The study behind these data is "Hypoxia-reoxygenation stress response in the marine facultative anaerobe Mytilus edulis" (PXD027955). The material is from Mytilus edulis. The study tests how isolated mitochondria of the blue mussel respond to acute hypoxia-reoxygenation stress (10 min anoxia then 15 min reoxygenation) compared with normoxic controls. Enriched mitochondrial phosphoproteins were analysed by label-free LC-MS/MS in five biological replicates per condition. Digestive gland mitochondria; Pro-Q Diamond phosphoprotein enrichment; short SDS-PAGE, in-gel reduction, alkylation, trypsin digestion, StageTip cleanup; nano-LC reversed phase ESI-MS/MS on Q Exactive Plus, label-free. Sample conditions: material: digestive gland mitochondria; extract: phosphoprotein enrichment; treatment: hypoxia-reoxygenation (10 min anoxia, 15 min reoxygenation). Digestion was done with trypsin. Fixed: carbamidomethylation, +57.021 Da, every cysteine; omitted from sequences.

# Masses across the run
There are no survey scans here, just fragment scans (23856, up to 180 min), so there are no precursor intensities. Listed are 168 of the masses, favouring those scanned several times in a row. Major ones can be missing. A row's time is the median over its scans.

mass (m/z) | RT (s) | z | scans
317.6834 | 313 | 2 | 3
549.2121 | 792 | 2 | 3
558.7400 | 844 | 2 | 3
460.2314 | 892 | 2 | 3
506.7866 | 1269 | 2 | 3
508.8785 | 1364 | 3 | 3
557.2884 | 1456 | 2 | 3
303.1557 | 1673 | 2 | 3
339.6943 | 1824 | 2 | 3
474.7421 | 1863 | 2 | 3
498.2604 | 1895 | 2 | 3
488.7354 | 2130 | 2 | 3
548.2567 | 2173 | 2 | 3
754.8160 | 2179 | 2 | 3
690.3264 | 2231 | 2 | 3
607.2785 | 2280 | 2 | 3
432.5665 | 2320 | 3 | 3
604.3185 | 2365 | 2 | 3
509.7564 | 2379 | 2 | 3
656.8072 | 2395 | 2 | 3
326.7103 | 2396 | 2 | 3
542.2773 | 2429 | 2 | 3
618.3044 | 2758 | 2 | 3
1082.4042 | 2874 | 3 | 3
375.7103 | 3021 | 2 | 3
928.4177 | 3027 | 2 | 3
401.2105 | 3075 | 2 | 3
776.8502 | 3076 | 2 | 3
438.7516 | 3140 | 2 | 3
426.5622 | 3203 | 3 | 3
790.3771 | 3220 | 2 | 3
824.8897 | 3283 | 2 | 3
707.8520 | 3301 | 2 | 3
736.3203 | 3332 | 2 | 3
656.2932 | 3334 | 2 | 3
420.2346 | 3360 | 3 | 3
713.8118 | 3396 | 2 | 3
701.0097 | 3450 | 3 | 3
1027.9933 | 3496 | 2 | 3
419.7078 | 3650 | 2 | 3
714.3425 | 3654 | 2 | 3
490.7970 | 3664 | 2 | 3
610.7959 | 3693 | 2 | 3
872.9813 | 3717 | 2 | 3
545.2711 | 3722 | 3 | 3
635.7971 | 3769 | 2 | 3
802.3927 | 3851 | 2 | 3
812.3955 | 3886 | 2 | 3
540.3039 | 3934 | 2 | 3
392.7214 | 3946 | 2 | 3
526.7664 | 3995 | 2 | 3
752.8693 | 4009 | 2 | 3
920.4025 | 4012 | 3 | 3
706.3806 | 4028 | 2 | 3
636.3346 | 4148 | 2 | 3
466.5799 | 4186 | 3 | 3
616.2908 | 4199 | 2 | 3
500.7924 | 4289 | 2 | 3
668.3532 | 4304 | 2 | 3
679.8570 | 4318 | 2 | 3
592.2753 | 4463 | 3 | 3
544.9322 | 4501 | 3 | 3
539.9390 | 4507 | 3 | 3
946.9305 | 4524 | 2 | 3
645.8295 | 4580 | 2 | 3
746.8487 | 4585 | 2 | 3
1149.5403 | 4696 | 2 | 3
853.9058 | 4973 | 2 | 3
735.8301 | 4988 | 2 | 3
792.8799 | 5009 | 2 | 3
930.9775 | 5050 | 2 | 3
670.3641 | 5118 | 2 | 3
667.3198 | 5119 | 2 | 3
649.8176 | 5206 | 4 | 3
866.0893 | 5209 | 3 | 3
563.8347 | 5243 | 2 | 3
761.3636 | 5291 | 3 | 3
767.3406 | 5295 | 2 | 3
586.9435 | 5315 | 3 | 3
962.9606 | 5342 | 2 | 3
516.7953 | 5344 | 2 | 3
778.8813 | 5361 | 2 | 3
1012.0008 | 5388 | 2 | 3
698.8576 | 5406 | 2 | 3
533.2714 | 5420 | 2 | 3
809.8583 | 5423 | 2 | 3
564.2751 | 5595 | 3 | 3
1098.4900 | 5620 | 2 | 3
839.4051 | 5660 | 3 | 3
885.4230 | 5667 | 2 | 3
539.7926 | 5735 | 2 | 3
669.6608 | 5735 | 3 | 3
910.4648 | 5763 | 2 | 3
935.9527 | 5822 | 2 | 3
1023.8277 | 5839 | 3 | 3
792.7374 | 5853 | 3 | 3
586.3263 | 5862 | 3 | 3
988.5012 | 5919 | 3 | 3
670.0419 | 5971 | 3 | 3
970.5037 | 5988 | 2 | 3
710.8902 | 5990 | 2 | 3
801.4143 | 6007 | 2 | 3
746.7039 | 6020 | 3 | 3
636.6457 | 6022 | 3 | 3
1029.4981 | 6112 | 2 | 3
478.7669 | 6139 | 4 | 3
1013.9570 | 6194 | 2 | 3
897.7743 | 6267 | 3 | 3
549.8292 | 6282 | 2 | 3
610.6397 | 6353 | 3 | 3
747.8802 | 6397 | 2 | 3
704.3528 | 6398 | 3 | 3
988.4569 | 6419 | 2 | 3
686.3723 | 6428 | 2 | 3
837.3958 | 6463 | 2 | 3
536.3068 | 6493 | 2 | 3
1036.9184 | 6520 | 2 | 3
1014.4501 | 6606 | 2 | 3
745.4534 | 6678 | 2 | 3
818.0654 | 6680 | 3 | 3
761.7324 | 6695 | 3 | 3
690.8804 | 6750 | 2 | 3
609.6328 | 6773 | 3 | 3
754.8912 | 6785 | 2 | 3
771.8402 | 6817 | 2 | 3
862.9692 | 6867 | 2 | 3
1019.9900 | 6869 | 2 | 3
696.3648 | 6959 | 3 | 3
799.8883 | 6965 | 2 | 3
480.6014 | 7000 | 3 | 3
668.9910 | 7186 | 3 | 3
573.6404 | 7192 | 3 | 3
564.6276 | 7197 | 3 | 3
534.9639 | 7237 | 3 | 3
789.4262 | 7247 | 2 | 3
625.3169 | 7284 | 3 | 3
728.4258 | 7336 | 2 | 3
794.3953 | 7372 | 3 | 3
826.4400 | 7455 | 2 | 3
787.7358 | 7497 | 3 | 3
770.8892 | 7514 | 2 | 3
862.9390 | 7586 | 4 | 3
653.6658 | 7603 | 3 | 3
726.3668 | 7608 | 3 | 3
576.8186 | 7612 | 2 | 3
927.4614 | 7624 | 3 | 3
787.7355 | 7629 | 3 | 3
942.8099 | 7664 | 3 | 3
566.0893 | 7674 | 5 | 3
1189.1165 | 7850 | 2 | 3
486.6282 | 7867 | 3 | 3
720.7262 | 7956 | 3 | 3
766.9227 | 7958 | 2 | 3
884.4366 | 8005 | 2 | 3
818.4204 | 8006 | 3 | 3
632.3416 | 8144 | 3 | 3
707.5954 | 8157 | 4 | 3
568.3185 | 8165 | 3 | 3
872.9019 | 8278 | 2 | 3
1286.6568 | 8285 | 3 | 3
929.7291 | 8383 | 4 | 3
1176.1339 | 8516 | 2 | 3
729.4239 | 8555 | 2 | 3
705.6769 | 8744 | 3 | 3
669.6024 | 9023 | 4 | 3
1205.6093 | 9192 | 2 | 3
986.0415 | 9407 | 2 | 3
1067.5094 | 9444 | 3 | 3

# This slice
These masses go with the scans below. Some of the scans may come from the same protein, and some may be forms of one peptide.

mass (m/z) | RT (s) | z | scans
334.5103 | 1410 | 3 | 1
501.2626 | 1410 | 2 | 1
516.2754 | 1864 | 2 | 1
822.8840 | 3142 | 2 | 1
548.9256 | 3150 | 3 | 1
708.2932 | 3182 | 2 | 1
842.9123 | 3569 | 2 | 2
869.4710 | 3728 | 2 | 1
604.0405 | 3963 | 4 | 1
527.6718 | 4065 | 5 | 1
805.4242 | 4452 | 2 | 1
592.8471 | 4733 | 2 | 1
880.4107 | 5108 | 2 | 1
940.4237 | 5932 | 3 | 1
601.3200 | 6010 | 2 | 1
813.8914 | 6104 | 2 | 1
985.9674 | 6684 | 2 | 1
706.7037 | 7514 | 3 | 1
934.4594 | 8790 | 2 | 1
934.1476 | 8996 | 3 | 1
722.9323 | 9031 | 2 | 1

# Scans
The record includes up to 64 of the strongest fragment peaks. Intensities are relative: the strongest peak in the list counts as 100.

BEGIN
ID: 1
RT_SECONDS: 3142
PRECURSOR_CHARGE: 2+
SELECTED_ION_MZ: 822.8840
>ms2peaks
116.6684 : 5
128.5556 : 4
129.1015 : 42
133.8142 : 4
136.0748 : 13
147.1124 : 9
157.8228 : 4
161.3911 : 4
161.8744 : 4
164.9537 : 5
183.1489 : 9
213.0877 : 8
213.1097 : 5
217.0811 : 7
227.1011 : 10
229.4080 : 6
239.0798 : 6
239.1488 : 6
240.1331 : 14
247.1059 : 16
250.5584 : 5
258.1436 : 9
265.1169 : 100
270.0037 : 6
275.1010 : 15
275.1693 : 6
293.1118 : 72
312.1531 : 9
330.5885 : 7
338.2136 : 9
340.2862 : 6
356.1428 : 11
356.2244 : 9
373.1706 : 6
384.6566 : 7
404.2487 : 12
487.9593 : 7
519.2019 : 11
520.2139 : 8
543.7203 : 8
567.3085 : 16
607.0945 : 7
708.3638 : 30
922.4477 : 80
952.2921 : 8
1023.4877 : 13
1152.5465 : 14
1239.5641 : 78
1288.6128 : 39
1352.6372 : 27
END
Interpreted peaks:
147.1124 → y1 +K
404.2487 → y3 +KE
567.3085 → y4 +Y
922.4477 → y7 +PEE
1023.4877 → y8 +T
1152.5465 → y9 +E
1239.5641 → y10 +S
1352.6372 → y11 +I
293.1118 → b2 +EY
129.1015 → y1-H2O
258.1436 → y2-H2O
275.1010 → b2-H2O
265.1169 → a2
217.0811 → int(SE)
227.1011 → int(PE)
356.1428 → int(PEE)
136.0748 → Imm-Y
Top candidate: EYISETPEEYKEK [99%]
From: Uncharacterized protein (MEDL_4328, A0A8S3Q444)

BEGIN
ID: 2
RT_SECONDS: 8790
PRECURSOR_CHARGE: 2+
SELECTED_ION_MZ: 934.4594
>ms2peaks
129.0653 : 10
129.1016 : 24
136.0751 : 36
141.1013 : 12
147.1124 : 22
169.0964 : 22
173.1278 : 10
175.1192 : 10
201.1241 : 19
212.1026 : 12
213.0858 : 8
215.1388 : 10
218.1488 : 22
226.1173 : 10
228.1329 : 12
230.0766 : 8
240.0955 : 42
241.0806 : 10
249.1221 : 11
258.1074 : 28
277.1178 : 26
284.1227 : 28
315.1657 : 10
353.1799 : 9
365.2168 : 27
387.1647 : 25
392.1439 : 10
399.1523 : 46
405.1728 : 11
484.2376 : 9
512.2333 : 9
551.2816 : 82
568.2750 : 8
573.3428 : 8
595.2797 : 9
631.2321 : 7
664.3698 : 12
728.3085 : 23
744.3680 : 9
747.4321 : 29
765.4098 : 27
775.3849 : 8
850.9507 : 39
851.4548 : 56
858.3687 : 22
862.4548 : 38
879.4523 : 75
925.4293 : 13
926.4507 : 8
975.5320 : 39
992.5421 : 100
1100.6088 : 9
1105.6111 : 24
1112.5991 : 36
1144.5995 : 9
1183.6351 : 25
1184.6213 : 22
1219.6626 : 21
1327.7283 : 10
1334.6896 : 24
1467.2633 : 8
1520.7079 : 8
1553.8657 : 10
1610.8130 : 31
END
Interpreted peaks:
147.1124 → y1 +K
218.1488 → y2 +A
365.2168 → y3 +F
551.2816 → y5 +GE
664.3698 → y6 +I
765.4098 → y7 +T
879.4523 → y8 +N
992.5421 → y9 +I
1105.6111 → y10 +I
1219.6626 → y11 +N
1334.6896 → y12 +D
1610.8130 → y14 +FE
258.1074 → b2 +EQ
405.1728 → b3 +F
129.1016 → y1-H2O
201.1241 → y2-NH3
240.0955 → b2-H2O
241.0806 → b2-NH3
387.1647 → b3-H2O
631.2321 → b5-H2O
215.1388 → int(TI)
228.1329 → int(NI)
230.0766 → int(DN)
249.1221 → int(FE-CO)
277.1178 → int(FE)
392.1439 → int(FED)
Top candidate: EQFEDNIINTIGEFAK [99%]
From: EFR3 (MEDL_44785, A0A8S3TLF2)

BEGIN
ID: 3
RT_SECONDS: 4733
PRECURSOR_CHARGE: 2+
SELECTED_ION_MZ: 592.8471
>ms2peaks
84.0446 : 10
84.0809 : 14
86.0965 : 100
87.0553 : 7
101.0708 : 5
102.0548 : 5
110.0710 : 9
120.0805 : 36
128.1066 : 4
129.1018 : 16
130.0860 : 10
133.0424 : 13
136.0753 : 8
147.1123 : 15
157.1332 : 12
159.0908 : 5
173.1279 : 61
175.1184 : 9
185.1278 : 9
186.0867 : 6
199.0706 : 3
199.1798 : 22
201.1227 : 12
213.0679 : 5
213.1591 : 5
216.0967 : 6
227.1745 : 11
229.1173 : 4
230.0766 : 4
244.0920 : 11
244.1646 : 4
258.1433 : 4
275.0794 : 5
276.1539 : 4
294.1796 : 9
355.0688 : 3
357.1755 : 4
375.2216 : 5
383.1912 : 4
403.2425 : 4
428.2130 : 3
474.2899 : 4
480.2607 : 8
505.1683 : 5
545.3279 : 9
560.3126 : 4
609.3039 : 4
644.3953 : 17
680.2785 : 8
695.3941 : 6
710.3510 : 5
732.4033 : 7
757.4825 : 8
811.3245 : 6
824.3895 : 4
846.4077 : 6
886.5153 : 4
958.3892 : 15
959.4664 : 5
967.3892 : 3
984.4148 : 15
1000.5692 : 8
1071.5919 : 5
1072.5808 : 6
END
Interpreted peaks:
147.1123 → y1 +K
276.1539 → y2 +E
375.2216 → y3 +V
474.2899 → y4 +V
545.3279 → y5 +A
644.3953 → y6 +V
757.4825 → y7 +I
886.5153 → y8 +E
1000.5692 → y9 +N
1071.5919 → y10 +A
185.1278 → b2 +IA
428.2130 → b4 +NE
129.1018 → y1-H2O
130.0860 → y1-NH3
258.1433 → y2-H2O
157.1332 → a2
357.1755 → int(NEI)
84.0446 → Imm-E-H2O
84.0809 → Imm-K-NH3
86.0965 → Imm-L/I
87.0553 → Imm-N
102.0548 → Imm-E
Top candidate: IANEIVAVVEK [99%]
From: Uncharacterized protein (MEDL_4328, A0A8S3Q444)

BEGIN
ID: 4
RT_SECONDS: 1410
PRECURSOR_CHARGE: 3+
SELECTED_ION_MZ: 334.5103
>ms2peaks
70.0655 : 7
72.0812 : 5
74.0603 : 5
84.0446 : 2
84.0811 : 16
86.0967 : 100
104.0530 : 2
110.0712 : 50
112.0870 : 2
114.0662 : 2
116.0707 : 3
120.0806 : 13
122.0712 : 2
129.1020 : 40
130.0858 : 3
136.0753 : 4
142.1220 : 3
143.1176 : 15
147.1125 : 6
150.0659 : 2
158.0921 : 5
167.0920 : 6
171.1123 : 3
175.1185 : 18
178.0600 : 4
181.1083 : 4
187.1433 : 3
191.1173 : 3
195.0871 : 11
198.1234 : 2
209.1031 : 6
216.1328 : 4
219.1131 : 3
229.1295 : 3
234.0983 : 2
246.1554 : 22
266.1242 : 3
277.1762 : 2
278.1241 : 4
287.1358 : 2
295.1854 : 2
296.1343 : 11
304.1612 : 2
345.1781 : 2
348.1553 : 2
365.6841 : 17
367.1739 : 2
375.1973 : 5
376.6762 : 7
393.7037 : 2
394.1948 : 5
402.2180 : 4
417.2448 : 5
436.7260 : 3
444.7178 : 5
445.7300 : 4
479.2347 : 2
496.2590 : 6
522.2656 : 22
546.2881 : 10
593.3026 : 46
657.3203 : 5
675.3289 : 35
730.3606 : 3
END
Interpreted peaks:
175.1185 → y1 +R
246.1554 → y2 +A
375.1973 → y3 +E
522.2656 → y4 +F
593.3026 → y5 +A
730.3606 → y6 +H
365.6841 → y6 2+
394.1948 → y7 2+ +G
444.7178 → y8 2+ +T
158.0921 → y1-NH3
229.1295 → y2-NH3
187.1433 → a2
167.0920 → int(GH-CO)
181.1083 → int(HA-CO)
191.1173 → int(AF-CO)
195.0871 → int(GH)
209.1031 → int(HA)
219.1131 → int(AF)
266.1242 → int(GHA)
278.1241 → int(TGH-H2O)
296.1343 → int(TGH)
348.1553 → int(AFE)
367.1739 → int(TGHA)
74.0603 → Imm-T
84.0446 → Imm-E-H2O
86.0967 → Imm-L/I
110.0712 → Imm-H
112.0870 → Imm-R-NH3
120.0806 → Imm-F
Top candidate: LTGHAFEAR [99%]
From: E6.4.1.4A (MEDL_48741, A0A8S3TR18)

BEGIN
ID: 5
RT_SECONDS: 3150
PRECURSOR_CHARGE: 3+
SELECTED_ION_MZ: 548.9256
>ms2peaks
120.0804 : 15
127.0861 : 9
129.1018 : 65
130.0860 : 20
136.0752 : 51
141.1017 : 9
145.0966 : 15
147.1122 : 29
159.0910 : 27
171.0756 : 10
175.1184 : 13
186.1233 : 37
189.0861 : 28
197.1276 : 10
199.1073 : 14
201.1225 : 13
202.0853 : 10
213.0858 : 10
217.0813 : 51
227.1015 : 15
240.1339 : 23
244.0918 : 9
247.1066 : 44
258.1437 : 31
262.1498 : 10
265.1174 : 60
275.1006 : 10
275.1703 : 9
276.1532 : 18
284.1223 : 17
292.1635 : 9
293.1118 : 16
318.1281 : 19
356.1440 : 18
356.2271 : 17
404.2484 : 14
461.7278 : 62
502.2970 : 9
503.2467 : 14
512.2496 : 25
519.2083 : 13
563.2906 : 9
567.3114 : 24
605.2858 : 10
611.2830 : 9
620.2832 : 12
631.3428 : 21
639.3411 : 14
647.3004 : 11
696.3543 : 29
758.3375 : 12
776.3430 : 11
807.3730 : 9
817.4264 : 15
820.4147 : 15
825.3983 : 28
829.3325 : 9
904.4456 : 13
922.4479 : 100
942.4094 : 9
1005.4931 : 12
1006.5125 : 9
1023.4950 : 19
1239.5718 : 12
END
Same neutral mass as scan 1, at another charge and at about the same time. Recurring here: scan 1's b2, y1, y3, y4, y7, y8 and y10.
Interpreted peaks:
147.1122 → y1 +K
276.1532 → y2 +E
404.2484 → y3 +K
567.3114 → y4 +Y
696.3543 → y5 +E
825.3983 → y6 +E
922.4479 → y7 +P
461.7278 → y7 2+
1023.4950 → y8 +T
512.2496 → y8 2+
1239.5718 → y10 +SE
620.2832 → y10 2+
293.1118 → b2 +EY
129.1018 → y1-H2O
130.0860 → y1-NH3
258.1437 → y2-H2O
904.4456 → y7-H2O
1005.4931 → y8-H2O
503.2467 → y8-H2O 2+
611.2830 → y10-H2O 2+
275.1006 → b2-H2O
265.1174 → a2
189.0861 → int(SE-CO)
199.1073 → int(TP)
201.1225 → int(IS)
217.0813 → int(SE)
227.1015 → int(PE)
292.1635 → int(YK)
318.1281 → int(SET)
356.1440 → int(PEE)
519.2083 → int(PEEY)
647.3004 → int(PEEYK)
776.3430 → int(PEEYKE)
136.0752 → Imm-Y
Top candidate: EYISETPEEYKEK [99%]
From: Uncharacterized protein (MEDL_4328, A0A8S3Q444)

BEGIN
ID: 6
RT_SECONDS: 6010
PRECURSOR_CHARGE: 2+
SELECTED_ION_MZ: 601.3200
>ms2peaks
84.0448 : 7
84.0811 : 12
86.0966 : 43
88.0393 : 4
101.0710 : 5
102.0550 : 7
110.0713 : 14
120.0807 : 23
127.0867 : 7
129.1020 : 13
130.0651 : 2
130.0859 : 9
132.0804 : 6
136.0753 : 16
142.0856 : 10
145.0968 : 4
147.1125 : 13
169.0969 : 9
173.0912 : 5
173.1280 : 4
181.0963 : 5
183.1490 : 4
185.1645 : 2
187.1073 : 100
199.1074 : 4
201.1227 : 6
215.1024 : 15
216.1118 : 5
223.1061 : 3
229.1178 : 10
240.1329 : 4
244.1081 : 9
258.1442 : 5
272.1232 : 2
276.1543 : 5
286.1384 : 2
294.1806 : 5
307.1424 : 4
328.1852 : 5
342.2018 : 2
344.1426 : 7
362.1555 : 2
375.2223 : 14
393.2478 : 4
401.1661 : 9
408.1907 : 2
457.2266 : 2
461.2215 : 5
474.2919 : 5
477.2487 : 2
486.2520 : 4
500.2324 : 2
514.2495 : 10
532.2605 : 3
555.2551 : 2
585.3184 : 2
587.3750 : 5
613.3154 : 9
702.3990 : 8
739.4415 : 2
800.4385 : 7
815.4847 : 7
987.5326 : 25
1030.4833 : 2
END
Interpreted peaks:
147.1125 → y1 +K
276.1543 → y2 +E
375.2223 → y3 +V
474.2919 → y4 +V
587.3750 → y5 +L
702.3990 → y6 +D
815.4847 → y7 +L
987.5326 → y9 +GD
215.1024 → b2 +DV
272.1232 → b3 +G
500.2324 → b5 +DL
129.1020 → y1-H2O
130.0859 → y1-NH3
258.1442 → y2-H2O
88.0393 → a1
187.1073 → a2
201.1227 → int(DL-CO)
229.1178 → int(DL)
286.1384 → int(GDL)
328.1852 → int(DLV)
342.2018 → int(LDL)
344.1426 → int(DLD)
401.1661 → int(GDLD)
457.2266 → int(DLDL)
84.0448 → Imm-E-H2O
84.0811 → Imm-K-NH3
86.0966 → Imm-L/I
102.0550 → Imm-E
Top candidate: DVGDLDLVVEK [99%]
From: EFR3 (MEDL_44785, A0A8S3TLF2)

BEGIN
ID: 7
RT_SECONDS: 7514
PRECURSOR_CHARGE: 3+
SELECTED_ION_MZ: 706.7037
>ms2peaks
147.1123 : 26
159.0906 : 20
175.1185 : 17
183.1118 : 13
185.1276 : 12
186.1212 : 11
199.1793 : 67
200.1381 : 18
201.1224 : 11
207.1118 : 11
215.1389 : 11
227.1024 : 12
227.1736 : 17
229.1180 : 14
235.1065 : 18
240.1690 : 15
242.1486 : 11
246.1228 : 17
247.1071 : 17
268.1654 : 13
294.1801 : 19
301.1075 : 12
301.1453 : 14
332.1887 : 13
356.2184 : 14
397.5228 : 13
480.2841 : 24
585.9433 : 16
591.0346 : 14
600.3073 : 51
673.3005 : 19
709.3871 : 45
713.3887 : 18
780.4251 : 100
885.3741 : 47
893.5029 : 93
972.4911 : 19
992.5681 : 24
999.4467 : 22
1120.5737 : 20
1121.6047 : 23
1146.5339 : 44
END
Interpreted peaks:
147.1123 → y1 +K
480.2841 → y4 +SFV
709.3871 → y6 +TQ
780.4251 → y7 +A
893.5029 → y8 +L
992.5681 → y9 +V
227.1736 → b2 +LL
356.2184 → b3 +E
673.3005 → b6 +SDD
885.3741 → b8 +PD
199.1793 → a2
185.1276 → int(LA)
201.1224 → int(DL-CO)
207.1118 → int(SF-CO)
229.1180 → int(DL)
235.1065 → int(SF)
242.1486 → int(LQ)
Top candidate: LLESDDPDLQVLATQSFVK [99%]
From: EFR3 (MEDL_44785, A0A8S3TLF2)

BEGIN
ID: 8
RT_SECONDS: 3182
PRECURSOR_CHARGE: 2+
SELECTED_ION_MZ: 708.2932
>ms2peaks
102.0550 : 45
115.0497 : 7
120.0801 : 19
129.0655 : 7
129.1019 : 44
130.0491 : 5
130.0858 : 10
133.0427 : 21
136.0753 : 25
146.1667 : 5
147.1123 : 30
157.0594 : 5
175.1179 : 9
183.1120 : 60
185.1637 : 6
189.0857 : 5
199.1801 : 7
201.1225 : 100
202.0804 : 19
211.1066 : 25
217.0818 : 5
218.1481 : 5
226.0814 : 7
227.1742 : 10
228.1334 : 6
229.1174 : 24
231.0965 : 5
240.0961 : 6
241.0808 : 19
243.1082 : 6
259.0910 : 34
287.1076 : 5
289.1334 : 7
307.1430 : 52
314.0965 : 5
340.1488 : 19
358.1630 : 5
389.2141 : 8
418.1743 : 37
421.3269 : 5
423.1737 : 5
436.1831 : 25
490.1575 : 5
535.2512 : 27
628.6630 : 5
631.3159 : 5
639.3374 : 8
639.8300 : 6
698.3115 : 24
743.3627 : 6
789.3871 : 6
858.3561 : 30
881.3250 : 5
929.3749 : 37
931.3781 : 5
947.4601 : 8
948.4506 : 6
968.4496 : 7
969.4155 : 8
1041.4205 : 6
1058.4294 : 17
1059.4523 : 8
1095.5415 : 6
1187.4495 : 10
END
Interpreted peaks:
147.1123 → y1 +K
307.1430 → y2 +C
436.1831 → y3 +E
535.2512 → y4 +V
698.3115 → y5 +Y
858.3561 → y6 +C
929.3749 → y7 +A
1058.4294 → y8 +E
1187.4495 → y9 +E
229.1174 → b2 +EV
358.1630 → b3 +E
881.3250 → b7
129.1019 → y1-H2O
130.0858 → y1-NH3
289.1334 → y2-H2O
418.1743 → y3-H2O
1041.4205 → y8-NH3
211.1066 → b2-H2O
340.1488 → b3-H2O
102.0550 → a1
201.1225 → a2
231.0965 → int(EE-CO)
241.0808 → int(EE-H2O)
259.0910 → int(EE)
490.1575 → int(EEAC)
133.0427 → Imm-C(cam)
136.0753 → Imm-Y
Top candidate: EVEEACYVECK [99%]
From: Transporter svop-1,Synaptic vesicle 2-related protein (MEDL_49863, A0A8S3U0P3)

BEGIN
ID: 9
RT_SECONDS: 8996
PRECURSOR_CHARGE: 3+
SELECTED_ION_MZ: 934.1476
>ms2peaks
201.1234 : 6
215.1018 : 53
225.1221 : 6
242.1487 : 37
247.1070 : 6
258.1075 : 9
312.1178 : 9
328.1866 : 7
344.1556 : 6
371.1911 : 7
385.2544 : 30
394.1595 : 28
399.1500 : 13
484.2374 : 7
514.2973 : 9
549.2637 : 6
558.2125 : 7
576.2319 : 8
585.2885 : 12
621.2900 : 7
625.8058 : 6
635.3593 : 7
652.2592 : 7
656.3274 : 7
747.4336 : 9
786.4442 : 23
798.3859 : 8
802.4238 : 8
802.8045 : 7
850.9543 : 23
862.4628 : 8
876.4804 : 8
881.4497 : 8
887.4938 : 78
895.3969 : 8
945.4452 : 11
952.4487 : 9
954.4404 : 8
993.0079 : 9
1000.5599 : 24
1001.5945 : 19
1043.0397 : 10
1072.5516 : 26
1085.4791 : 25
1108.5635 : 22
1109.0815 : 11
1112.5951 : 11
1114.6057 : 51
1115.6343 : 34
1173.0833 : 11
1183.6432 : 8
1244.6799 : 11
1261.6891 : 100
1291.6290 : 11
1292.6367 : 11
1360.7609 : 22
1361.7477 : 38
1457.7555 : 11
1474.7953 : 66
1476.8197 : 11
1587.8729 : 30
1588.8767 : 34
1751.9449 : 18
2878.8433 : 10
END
Interpreted peaks:
385.2544 → y3 +PIR
514.2973 → y4 +E
786.4442 → y7 +SGK
887.4938 → y8 +T
1114.6057 → y10 +NI
1261.6891 → y11 +F
1360.7609 → y12 +V
1474.7953 → y13 +N
1587.8729 → y14 +L
1072.5516 → y18 2+
215.1018 → b2 +DV
328.1866 → b3 +L
585.2885 → b5 +QE
656.3274 → b6 +A
1457.7555 → y13-NH3
242.1487 → int(LQ)
258.1075 → int(QE)
371.1911 → int(LQE)
394.1595 → int(YTE)
1588.8767 → y14 isotope
Top candidate: DVLQEAYTEYLNVFNITSGKEPIR as its M+1 isotope [95%]
From: Uncharacterized protein (MEDL_38907, A0A8S3T4K1)

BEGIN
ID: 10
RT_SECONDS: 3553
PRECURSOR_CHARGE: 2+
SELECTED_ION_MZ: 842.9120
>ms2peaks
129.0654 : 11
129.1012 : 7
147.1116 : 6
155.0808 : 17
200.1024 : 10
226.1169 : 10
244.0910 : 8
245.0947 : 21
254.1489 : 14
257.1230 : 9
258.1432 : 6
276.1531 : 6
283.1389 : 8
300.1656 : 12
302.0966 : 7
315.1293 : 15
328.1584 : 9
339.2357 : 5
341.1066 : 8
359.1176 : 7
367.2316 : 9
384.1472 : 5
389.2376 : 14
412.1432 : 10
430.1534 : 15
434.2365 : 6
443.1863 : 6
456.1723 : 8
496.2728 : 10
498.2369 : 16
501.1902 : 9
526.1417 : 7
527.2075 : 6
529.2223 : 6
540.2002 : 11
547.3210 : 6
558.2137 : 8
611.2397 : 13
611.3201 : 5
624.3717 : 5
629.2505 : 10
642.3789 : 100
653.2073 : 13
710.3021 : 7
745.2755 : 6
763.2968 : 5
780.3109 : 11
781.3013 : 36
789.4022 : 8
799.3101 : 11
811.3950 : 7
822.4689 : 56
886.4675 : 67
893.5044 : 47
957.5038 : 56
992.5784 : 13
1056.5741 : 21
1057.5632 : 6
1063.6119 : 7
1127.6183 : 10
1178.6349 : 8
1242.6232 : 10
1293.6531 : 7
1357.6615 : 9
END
Interpreted peaks:
147.1116 → y1 +K
276.1531 → y2 +E
389.2376 → y3 +I
642.3789 → y6 +PGV
886.4675 → y8 +PM[Oxidation]
957.5038 → y9 +A
1056.5741 → y10 +V
1127.6183 → y11 +A
1242.6232 → y12 +D
1357.6615 → y13 +D
129.0654 → b2 +GA
200.1024 → b3 +A
257.1230 → b4 +G
328.1584 → b5 +A
443.1863 → b6 +D
558.2137 → b7 +D
629.2505 → b8 +A
129.1012 → y1-H2O
258.1432 → y2-H2O
624.3717 → y6-H2O
822.4689 → y8-CH4SO
893.5044 → y9-CH4SO
992.5784 → y10-CH4SO
1063.6119 → y11-CH4SO
1178.6349 → y12-CH4SO
540.2002 → b7-H2O
611.2397 → b8-H2O
710.3021 → b9-H2O
300.1656 → a5
155.0808 → int(PG)
244.0910 → int(GAD)
245.0947 → int(PM[Oxidation])
254.1489 → int(PGV)
302.0966 → int(ADD)
315.1293 → int(AGAD)
359.1176 → int(GADD)
367.2316 → int(PGVI)
496.2728 → int(PGVIE)
498.2369 → int(PM[Oxidation]PGV)
611.3201 → int(PM[Oxidation]PGVI)
Top candidate: GAAGADDAVAPM[Oxidation]PGVIEK [99%]
From: E6.4.1.4A (MEDL_48741, A0A8S3TR18)

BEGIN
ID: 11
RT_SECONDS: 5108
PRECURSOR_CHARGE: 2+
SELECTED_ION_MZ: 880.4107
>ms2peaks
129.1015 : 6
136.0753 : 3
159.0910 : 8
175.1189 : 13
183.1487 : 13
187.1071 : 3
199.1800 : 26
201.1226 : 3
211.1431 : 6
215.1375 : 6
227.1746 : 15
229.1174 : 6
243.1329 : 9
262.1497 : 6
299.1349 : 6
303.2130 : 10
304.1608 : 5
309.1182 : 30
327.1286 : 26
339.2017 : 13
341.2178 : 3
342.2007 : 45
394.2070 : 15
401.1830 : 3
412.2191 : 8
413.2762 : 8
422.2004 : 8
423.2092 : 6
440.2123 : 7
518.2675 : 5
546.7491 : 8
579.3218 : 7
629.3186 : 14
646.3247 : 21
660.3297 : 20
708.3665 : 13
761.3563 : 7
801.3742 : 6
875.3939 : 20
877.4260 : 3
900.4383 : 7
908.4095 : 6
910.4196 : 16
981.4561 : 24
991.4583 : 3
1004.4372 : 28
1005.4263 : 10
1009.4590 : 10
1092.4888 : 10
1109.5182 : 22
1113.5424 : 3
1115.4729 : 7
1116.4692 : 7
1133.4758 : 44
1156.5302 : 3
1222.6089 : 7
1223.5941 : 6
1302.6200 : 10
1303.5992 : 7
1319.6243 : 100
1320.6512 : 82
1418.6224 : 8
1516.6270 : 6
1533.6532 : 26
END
Interpreted peaks:
175.1189 → y1 +R
262.1497 → y2 +S
518.2675 → y4 +QQ
646.3247 → y5 +Q
761.3563 → y6 +D
875.3939 → y7 +N
1004.4372 → y8 +E
1133.4758 → y9 +E
1418.6224 → y11 +VW
1533.6532 → y12 +D
227.1746 → b2 +II
342.2007 → b3 +D
1115.4729 → y9-H2O
1516.6270 → y12-NH3
981.4561 → b8-H2O
199.1800 → a2
401.1830 → int(DVW)
159.0910 → Imm-W
1116.4692 → y9-H2O isotope
Top candidate: IIDVWEENDQQQSR [90%]
From: Uncharacterized protein (MEDL_4328, A0A8S3Q444)

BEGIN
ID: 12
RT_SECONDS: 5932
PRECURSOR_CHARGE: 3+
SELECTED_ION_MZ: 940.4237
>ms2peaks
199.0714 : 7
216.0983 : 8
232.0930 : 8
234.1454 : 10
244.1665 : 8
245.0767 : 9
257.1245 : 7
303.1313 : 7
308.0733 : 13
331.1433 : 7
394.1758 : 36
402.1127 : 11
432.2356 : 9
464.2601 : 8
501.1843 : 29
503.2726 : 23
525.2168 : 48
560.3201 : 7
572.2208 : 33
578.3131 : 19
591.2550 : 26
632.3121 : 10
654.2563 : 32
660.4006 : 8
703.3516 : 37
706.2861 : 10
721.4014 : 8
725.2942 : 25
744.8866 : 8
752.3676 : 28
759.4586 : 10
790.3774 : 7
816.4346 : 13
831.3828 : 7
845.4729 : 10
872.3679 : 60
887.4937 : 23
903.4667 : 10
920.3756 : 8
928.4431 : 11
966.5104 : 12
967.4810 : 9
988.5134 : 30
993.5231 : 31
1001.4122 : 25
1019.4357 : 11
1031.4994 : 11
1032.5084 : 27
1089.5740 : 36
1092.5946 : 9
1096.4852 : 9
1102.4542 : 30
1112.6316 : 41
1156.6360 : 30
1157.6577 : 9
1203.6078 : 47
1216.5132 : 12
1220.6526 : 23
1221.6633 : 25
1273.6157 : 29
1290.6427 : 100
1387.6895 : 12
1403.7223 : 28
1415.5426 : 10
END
Interpreted peaks:
234.1454 → y2 +SK
394.1758 → y3 +C
525.2168 → y4 +M
654.2563 → y5 +E
725.2942 → y6 +A
872.3679 → y7 +F
1001.4122 → y8 +E
1102.4542 → y9 +T
1216.5132 → y10 +N
232.0930 → b3 +SSG
303.1313 → b4 +A
752.3676 → b8
1273.6157 → b13
1415.5426 → y12-NH3
216.0983 → int(SGA)
257.1245 → int(GAQ)
Top candidate: SSGAQAIHPGYGFLSENTEFAEMCSK as its M+1 isotope [98%]
From: E6.4.1.4A (MEDL_48741, A0A8S3TR18)

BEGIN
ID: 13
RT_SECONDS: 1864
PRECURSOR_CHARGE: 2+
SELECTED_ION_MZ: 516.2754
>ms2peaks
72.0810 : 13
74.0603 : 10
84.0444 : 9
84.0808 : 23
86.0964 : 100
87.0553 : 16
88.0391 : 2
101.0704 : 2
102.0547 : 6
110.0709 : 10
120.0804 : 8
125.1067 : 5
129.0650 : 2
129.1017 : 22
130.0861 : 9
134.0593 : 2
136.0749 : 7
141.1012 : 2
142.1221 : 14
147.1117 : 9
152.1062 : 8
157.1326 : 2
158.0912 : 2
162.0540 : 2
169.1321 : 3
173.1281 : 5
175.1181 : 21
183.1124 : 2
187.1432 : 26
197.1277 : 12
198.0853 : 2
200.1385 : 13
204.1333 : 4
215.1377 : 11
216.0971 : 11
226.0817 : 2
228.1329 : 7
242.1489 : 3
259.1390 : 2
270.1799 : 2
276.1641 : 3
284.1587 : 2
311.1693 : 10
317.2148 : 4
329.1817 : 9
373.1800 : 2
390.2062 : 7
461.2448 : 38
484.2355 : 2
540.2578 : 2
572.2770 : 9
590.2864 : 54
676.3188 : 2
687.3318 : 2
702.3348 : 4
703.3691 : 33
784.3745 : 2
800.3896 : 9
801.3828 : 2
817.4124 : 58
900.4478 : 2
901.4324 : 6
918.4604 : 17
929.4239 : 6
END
Interpreted peaks:
175.1181 → y1 +R
276.1641 → y2 +T
390.2062 → y3 +N
461.2448 → y4 +A
590.2864 → y5 +E
703.3691 → y6 +L
817.4124 → y7 +N
918.4604 → y8 +T
215.1377 → b2 +LT
329.1817 → b3 +N
158.0912 → y1-NH3
259.1390 → y2-NH3
373.1800 → y3-NH3
572.2770 → y5-H2O
800.3896 → y7-NH3
900.4478 → y8-H2O
901.4324 → y8-NH3
197.1277 → b2-H2O
311.1693 → b3-H2O
187.1432 → a2
198.0853 → int(TN-H2O)
200.1385 → int(NL-CO)
216.0971 → int(TN)
228.1329 → int(NL)
74.0603 → Imm-T
84.0444 → Imm-E-H2O
86.0964 → Imm-L/I
87.0553 → Imm-N
102.0547 → Imm-E
Top candidate: LTNLEANTR [99%]
From: C-type lectin domain-containing protein (MEDL_22014, A0A8S3RI94)

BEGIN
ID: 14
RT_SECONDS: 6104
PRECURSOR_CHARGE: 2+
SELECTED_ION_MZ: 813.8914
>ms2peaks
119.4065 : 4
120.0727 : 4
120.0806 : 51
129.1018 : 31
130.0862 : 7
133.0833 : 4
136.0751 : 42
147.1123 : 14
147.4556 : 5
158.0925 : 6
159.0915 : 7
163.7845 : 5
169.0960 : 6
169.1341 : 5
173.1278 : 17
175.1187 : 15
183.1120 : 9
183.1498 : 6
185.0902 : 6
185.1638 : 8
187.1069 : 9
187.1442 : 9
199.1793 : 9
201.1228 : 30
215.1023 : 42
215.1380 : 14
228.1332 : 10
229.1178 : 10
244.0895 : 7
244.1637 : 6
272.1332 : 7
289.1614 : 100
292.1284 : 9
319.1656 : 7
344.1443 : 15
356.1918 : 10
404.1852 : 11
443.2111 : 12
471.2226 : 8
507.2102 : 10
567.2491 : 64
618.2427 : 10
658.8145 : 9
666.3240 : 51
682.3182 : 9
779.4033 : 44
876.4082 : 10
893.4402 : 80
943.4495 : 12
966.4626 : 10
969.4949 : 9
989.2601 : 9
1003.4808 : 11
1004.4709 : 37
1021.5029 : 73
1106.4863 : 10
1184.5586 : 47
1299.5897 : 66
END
Interpreted peaks:
175.1187 → y1 +R
289.1614 → y2 +N
404.1852 → y3 +D
567.2491 → y4 +Y
666.3240 → y5 +V
779.4033 → y6 +L
893.4402 → y7 +N
1021.5029 → y8 +Q
1184.5586 → y9 +Y
1299.5897 → y10 +D
215.1023 → b2 +VD
443.2111 → b4 +LD
158.0925 → y1-NH3
272.1332 → y2-NH3
876.4082 → y7-NH3
1003.4808 → y8-H2O
1004.4709 → y8-NH3
943.4495 → b8-H2O
187.1069 → a2
201.1228 → int(DL-CO)
228.1332 → int(NL)
229.1178 → int(DL)
292.1284 → int(YQ)
344.1443 → int(DLD)
356.1918 → int(QNL)
507.2102 → int(DLDY)
136.0751 → Imm-Y
Top candidate: VDLDYQNLVYDNR [99%]
From: Uncharacterized protein (MEDL_38907, A0A8S3T4K1)

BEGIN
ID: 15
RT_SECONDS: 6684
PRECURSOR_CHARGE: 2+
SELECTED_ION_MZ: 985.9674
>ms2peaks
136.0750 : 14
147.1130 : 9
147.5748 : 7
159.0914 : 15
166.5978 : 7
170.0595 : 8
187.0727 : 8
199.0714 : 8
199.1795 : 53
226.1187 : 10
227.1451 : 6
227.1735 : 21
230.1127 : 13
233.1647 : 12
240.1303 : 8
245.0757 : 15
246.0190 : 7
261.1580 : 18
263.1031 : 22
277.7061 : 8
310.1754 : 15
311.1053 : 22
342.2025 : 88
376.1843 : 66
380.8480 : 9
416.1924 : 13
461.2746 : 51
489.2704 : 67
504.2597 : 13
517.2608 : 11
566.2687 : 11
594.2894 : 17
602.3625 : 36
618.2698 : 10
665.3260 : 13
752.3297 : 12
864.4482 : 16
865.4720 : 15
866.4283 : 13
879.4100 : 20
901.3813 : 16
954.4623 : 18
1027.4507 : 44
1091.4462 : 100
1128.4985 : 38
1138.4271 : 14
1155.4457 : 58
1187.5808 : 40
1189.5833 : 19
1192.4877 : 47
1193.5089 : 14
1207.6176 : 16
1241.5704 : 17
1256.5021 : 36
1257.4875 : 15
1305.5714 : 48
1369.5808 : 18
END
Interpreted peaks:
147.1130 → y1 +K
1155.4457 → y9
1256.5021 → y10 +T
1369.5808 → y11 +I
227.1735 → b2 +LI
342.2025 → b3 +D
489.2704 → b4 +F
602.3625 → b5 +I
376.1843 → y3-NH3
1091.4462 → y9-CH4SO
1138.4271 → y9-NH3
199.1795 → a2
461.2746 → a4
Top candidate: LIDFIITPENM[Oxidation]DCM[Oxidation]VK [90%]
From: Uncharacterized protein (MEDL_4328, A0A8S3Q444)

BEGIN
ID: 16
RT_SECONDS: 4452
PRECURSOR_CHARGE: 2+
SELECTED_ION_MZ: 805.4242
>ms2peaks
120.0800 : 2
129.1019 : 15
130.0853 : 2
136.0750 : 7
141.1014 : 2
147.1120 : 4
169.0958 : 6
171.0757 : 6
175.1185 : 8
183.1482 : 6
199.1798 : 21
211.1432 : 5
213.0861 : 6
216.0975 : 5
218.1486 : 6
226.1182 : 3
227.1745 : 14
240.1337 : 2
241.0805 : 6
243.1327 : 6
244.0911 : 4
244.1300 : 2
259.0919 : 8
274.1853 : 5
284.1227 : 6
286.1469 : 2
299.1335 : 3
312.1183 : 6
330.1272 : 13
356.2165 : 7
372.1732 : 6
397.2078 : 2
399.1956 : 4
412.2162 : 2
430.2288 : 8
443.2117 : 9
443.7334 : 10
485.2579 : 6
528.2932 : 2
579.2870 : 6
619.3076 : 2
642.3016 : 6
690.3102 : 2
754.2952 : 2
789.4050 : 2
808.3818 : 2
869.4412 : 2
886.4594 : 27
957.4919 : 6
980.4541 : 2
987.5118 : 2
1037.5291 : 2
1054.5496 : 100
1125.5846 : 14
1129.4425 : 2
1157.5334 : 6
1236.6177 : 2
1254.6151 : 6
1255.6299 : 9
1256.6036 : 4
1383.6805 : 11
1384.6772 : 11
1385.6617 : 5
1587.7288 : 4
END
Interpreted peaks:
175.1185 → y1 +R
274.1853 → y2 +V
619.3076 → y5 +SEE
789.4050 → y7 +GL
886.4594 → y8 +P
443.7334 → y8 2+
957.4919 → y9 +A
1054.5496 → y10 +P
1125.5846 → y11 +A
1254.6151 → y12 +E
1383.6805 → y13 +E
227.1745 → b2 +II
356.2165 → b3 +E
485.2579 → b4 +E
869.4412 → y8-NH3
1037.5291 → y10-NH3
1236.6177 → y12-H2O
199.1798 → a2
141.1014 → int(AP-CO)
169.0958 → int(AP)
226.1182 → int(APG)
240.1337 → int(APA)
241.0805 → int(EE-H2O)
243.1327 → int(IE)
259.0919 → int(EE)
312.1183 → int(EEA-H2O)
330.1272 → int(EEA)
372.1732 → int(IEE)
443.2117 → int(IEEA)
1384.6772 → y13 isotope
Top candidate: IIEEAPAPGLSEEVR [99%]
From: E6.4.1.4A (MEDL_48741, A0A8S3TR18)

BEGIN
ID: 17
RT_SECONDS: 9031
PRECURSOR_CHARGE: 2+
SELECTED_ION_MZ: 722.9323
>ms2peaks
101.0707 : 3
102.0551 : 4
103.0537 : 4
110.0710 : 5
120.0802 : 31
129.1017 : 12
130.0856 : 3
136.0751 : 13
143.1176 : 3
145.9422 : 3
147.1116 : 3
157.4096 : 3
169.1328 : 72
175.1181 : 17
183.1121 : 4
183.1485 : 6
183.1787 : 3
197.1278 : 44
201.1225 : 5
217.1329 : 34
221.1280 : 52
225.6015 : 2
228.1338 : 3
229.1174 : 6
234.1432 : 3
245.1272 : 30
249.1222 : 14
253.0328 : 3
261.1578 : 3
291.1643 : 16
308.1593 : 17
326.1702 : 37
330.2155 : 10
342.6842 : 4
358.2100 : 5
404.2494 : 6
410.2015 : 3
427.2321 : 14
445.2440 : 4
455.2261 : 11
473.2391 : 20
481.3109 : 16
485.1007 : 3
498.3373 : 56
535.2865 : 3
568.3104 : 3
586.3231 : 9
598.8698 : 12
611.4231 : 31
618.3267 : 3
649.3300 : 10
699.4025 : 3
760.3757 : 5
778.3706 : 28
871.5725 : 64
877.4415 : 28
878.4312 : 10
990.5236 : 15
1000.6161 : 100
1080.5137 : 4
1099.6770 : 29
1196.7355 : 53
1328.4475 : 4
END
Interpreted peaks:
175.1181 → y1 +R
498.3373 → y4 +PLL
611.4231 → y5 +I
871.5725 → y7 +FL
1000.6161 → y8 +E
1099.6770 → y9 +V
1196.7355 → y10 +P
598.8698 → y10 2+
249.1222 → b2 +TF
445.2440 → b4 +PV
481.3109 → y4-NH3
427.2321 → b4-H2O
221.1280 → a2
169.1328 → int(PV-CO)
197.1278 → int(PV)
201.1225 → int(VE-CO)
217.1329 → int(FP-CO)
229.1174 → int(VE)
245.1272 → int(FP)
261.1578 → int(FL)
308.1593 → int(PVE-H2O)
326.1702 → int(PVE)
473.2391 → int(FPVE)
586.3231 → int(PVEFL)
699.4025 → int(PVEFLI)
102.0551 → Imm-E
120.0802 → Imm-F
Top candidate: TFPVEFLIPLLR [99%]
From: EFR3 (MEDL_44785, A0A8S3TLF2)

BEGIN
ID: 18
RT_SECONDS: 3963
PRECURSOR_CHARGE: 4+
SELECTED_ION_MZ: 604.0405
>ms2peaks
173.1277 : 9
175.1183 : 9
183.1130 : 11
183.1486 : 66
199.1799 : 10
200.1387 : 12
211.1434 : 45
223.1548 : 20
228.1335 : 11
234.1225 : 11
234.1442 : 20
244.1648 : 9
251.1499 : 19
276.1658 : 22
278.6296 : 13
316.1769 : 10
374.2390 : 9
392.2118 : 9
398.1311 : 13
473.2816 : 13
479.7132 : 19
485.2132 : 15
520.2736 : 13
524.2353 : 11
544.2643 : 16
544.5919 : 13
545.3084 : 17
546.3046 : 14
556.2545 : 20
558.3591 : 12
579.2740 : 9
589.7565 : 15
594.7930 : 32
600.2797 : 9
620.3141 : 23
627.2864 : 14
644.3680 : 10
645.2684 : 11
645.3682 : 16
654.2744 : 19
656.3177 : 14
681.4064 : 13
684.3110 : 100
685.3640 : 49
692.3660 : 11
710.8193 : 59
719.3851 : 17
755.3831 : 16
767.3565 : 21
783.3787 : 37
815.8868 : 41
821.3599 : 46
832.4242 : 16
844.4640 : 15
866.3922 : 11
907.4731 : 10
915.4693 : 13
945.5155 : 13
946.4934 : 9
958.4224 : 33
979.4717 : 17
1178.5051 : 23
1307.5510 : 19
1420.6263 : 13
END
Interpreted peaks:
234.1442 → y2 +SK
392.2118 → y4 +SA
520.2736 → y5 +Q
821.3599 → y8 +GED
958.4224 → y9 +H
479.7132 → y9 2+
1178.5051 → y11 +GY
589.7565 → y11 2+
1307.5510 → y12 +E
654.2744 → y12 2+
1420.6263 → y13 +I
710.8193 → y13 2+
767.3565 → y14 2+ +I
815.8868 → y15 2+ +P
544.2643 → y15 3+
251.1499 → b2 +HI
485.2132 → b4 +M[Oxidation]S
556.2545 → b5 +A
278.6296 → b5 2+
627.2864 → b6 +A
684.3110 → b7 +G
783.3787 → b8 +V
645.2684 → y12-H2O 2+
620.3141 → b7-CH4SO
719.3851 → b8-CH4SO
223.1548 → a2
656.3177 → a7
755.3831 → a8
183.1486 → int(PI-CO)
211.1434 → int(PI)
228.1335 → int(AGV)
Top candidate: HIM[Oxidation]SAAGVPIIEGYHGEDQSASK [99%]
From: E6.4.1.4A (MEDL_48741, A0A8S3TR18)

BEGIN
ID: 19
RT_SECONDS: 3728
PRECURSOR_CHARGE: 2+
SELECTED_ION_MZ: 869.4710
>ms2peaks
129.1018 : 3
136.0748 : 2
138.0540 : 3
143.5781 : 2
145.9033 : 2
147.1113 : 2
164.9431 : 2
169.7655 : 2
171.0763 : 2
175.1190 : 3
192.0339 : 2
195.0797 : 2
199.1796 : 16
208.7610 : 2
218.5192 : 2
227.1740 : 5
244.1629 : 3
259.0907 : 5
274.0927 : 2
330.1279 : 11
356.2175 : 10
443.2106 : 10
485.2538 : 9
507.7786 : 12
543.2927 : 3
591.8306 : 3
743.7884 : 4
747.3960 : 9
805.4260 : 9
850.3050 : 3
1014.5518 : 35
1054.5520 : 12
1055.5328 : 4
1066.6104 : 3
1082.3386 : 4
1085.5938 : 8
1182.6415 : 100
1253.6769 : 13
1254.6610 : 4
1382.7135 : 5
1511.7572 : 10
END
Against scan 16, the neutral mass is about 128.09 Da heavier. Recurring here: that scan's b2, b3 and b4. Moved by the same mass, divided by the ion's charge: that scan's y5 to 747.3960 (y6 here), y8 to 1014.5518 (y9 here), y8 2+ to 507.7786 (y9 2+ here), y9 to 1085.5938 (y10 here), y10 to 1182.6415 (y11 here).
Interpreted peaks:
147.1113 → y1 +K
747.3960 → y6
1014.5518 → y9 +PGL
507.7786 → y9 2+
1085.5938 → y10 +A
543.2927 → y10 2+
1182.6415 → y11 +P
591.8306 → y11 2+
1253.6769 → y12 +A
1382.7135 → y13 +E
1511.7572 → y14 +E
227.1740 → b2 +II
356.2175 → b3 +E
485.2538 → b4 +E
129.1018 → y1-H2O
199.1796 → a2
259.0907 → int(EE)
330.1279 → int(EEA)
443.2106 → int(IEEA)
Top candidate: IIEEAPAPGLSEEVRK [99%]
From: E6.4.1.4A (MEDL_48741, A0A8S3TR18)

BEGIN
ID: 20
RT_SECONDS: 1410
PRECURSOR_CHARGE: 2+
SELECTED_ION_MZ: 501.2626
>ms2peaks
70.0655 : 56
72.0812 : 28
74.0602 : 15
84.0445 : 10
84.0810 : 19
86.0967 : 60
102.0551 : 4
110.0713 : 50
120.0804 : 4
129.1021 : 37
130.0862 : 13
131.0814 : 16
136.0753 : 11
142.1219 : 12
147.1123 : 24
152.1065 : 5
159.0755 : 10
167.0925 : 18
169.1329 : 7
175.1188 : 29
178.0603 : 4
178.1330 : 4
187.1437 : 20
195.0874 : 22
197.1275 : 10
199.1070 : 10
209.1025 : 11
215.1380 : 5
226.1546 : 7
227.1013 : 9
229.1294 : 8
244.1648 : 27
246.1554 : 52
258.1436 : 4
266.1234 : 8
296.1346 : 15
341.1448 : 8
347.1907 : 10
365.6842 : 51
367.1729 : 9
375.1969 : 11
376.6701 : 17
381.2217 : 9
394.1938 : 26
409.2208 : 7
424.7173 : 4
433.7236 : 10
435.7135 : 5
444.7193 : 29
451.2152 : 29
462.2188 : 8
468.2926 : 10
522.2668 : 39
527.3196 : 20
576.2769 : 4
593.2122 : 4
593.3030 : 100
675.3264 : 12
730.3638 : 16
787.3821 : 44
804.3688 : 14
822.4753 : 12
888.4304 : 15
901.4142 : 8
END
Same neutral mass as scan 4, in a different charge state and at about the same time. Recurring here: that scan's y2, y3, y4, y5, y6, y6 2+, y7 2+ and y8 2+.
Interpreted peaks:
175.1188 → y1 +R
246.1554 → y2 +A
375.1969 → y3 +E
522.2668 → y4 +F
593.3030 → y5 +A
730.3638 → y6 +H
365.6842 → y6 2+
787.3821 → y7 +G
394.1938 → y7 2+
888.4304 → y8 +T
444.7193 → y8 2+
215.1380 → b2 +LT
409.2208 → b4 +GH
229.1294 → y2-NH3
576.2769 → y5-NH3
435.7135 → y8-H2O 2+
197.1275 → b2-H2O
187.1437 → a2
244.1648 → a3
381.2217 → a4
131.0814 → int(TG-CO)
159.0755 → int(TG)
167.0925 → int(GH-CO)
195.0874 → int(GH)
209.1025 → int(HA)
266.1234 → int(GHA)
296.1346 → int(TGH)
367.1729 → int(TGHA)
74.0602 → Imm-T
84.0445 → Imm-E-H2O
86.0967 → Imm-L/I
102.0551 → Imm-E
110.0713 → Imm-H
120.0804 → Imm-F
Top candidate: LTGHAFEAR [99%]
From: E6.4.1.4A (MEDL_48741, A0A8S3TR18)
Another precursor seems to contribute: VPENVDAEK (2+, m/z 500.75): y1 147.1123, y3 347.1907, y4 462.2188, y6 675.3264, y7 804.3688

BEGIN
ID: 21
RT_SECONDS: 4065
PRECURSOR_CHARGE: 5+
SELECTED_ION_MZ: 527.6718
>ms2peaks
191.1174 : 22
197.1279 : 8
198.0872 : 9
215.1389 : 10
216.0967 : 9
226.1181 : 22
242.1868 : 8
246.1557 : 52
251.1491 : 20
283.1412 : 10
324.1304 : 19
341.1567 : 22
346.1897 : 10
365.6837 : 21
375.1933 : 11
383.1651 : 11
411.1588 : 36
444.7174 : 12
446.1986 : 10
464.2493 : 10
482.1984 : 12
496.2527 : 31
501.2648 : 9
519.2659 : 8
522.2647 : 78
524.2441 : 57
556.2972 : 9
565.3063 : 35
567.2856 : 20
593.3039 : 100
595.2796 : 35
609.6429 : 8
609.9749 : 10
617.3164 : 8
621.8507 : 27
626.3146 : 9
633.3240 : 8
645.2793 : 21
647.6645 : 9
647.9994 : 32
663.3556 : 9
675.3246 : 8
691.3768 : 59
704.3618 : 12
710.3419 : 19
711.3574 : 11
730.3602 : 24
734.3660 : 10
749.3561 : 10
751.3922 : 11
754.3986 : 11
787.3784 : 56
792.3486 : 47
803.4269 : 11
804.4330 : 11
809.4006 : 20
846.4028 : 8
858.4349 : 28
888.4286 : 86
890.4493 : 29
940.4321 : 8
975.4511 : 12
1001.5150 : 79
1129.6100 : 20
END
Compared with scan 20, the neutral mass is about 1632.81 Da heavier. The peaks in common include scan 20's y3, y4, y5, y6, y6 2+, y7, y8 and y8 2+.
Interpreted peaks:
246.1557 → y2 +AR
375.1933 → y3 +E
522.2647 → y4 +F
593.3039 → y5 +A
730.3602 → y6 +H
365.6837 → y6 2+
787.3784 → y7 +G
888.4286 → y8 +T
444.7174 → y8 2+
1001.5150 → y9 +L
501.2648 → y9 2+
1129.6100 → y10 +K
565.3063 → y10 2+
621.8507 → y11 2+ +L
858.4349 → y15 2+
647.6645 → y17 3+ +PQ
556.2972 → y10-H2O 2+
197.1279 → int(LT-H2O)
198.0872 → int(QS-H2O)
215.1389 → int(LT)
216.0967 → int(QS)
226.1181 → int(PQ)
242.1868 → int(LK)
251.1491 → int(HL)
324.1304 → int(GEH)
411.1588 → int(SGEH)
Top candidate: VASGEHLPQSQEELKLTGHAFEAR [99%]
From: E6.4.1.4A (MEDL_48741, A0A8S3TR18)

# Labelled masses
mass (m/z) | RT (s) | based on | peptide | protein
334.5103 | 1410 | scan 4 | LTGHAFEAR | E6.4.1.4A (A0A8S3TR18)
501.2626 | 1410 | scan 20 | LTGHAFEAR | E6.4.1.4A (A0A8S3TR18)
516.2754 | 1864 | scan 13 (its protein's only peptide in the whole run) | LTNLEANTR | C-type lectin domain-containing protein (A0A8S3RI94) (rests on one peptide)
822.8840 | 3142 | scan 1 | EYISETPEEYKEK | Uncharacterized protein (A0A8S3Q444)
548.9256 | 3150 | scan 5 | EYISETPEEYKEK | Uncharacterized protein (A0A8S3Q444)
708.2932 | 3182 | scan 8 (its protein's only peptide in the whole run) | EVEEACYVECK | Transporter svop-1,Synaptic vesicle 2-related protein (A0A8S3U0P3) (rests on one peptide)
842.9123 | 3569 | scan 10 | GAAGADDAVAPM[Oxidation]PGVIEK | E6.4.1.4A (A0A8S3TR18)
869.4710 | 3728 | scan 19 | IIEEAPAPGLSEEVRK | E6.4.1.4A (A0A8S3TR18)
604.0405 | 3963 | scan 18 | HIM[Oxidation]SAAGVPIIEGYHGEDQSASK | E6.4.1.4A (A0A8S3TR18)
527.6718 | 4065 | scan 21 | VASGEHLPQSQEELKLTGHAFEAR | E6.4.1.4A (A0A8S3TR18)
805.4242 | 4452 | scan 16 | IIEEAPAPGLSEEVR | E6.4.1.4A (A0A8S3TR18)
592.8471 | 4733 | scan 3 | IANEIVAVVEK | Uncharacterized protein (A0A8S3Q444)
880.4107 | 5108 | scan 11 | IIDVWEENDQQQSR | Uncharacterized protein (A0A8S3Q444)
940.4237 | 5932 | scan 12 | SSGAQAIHPGYGFLSENTEFAEMCSK as its M+1 isotope | E6.4.1.4A (A0A8S3TR18)
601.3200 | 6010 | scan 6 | DVGDLDLVVEK | EFR3 (A0A8S3TLF2)
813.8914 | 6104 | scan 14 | VDLDYQNLVYDNR | Uncharacterized protein (A0A8S3T4K1)
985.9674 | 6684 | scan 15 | LIDFIITPENM[Oxidation]DCM[Oxidation]VK | Uncharacterized protein (A0A8S3Q444)
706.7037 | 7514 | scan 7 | LLESDDPDLQVLATQSFVK | EFR3 (A0A8S3TLF2)
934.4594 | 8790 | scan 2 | EQFEDNIINTIGEFAK | EFR3 (A0A8S3TLF2)
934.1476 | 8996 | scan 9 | DVLQEAYTEYLNVFNITSGKEPIR as its M+1 isotope | Uncharacterized protein (A0A8S3T4K1)
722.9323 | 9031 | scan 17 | TFPVEFLIPLLR | EFR3 (A0A8S3TLF2)

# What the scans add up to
- Scans 1, 3, 5, 11 and 15: 4 peptides of Uncharacterized protein (MEDL_4328, A0A8S3Q444). These scans cover residues 44-59, 390-403, 418-428 and 437-449 of its 612 residues.
- Scans 2, 6, 7 and 17: 4 peptides of EFR3 (MEDL_44785, A0A8S3TLF2). These scans cover residues 105-123, 379-394, 451-462 and 494-504 of its 711 residues.
- Scans 4, 10, 12, 16, 18, 19, 20 and 21: 7 peptides of E6.4.1.4A (MEDL_48741, A0A8S3TR18). These scans cover residues 92-117, 141-163, 258-273, 335-358 and 614-631 of its 700 residues.
- Scans 9 and 14: 2 peptides of Uncharacterized protein (MEDL_38907, A0A8S3T4K1). These scans cover residues 79-91 and 197-220 of its 313 residues.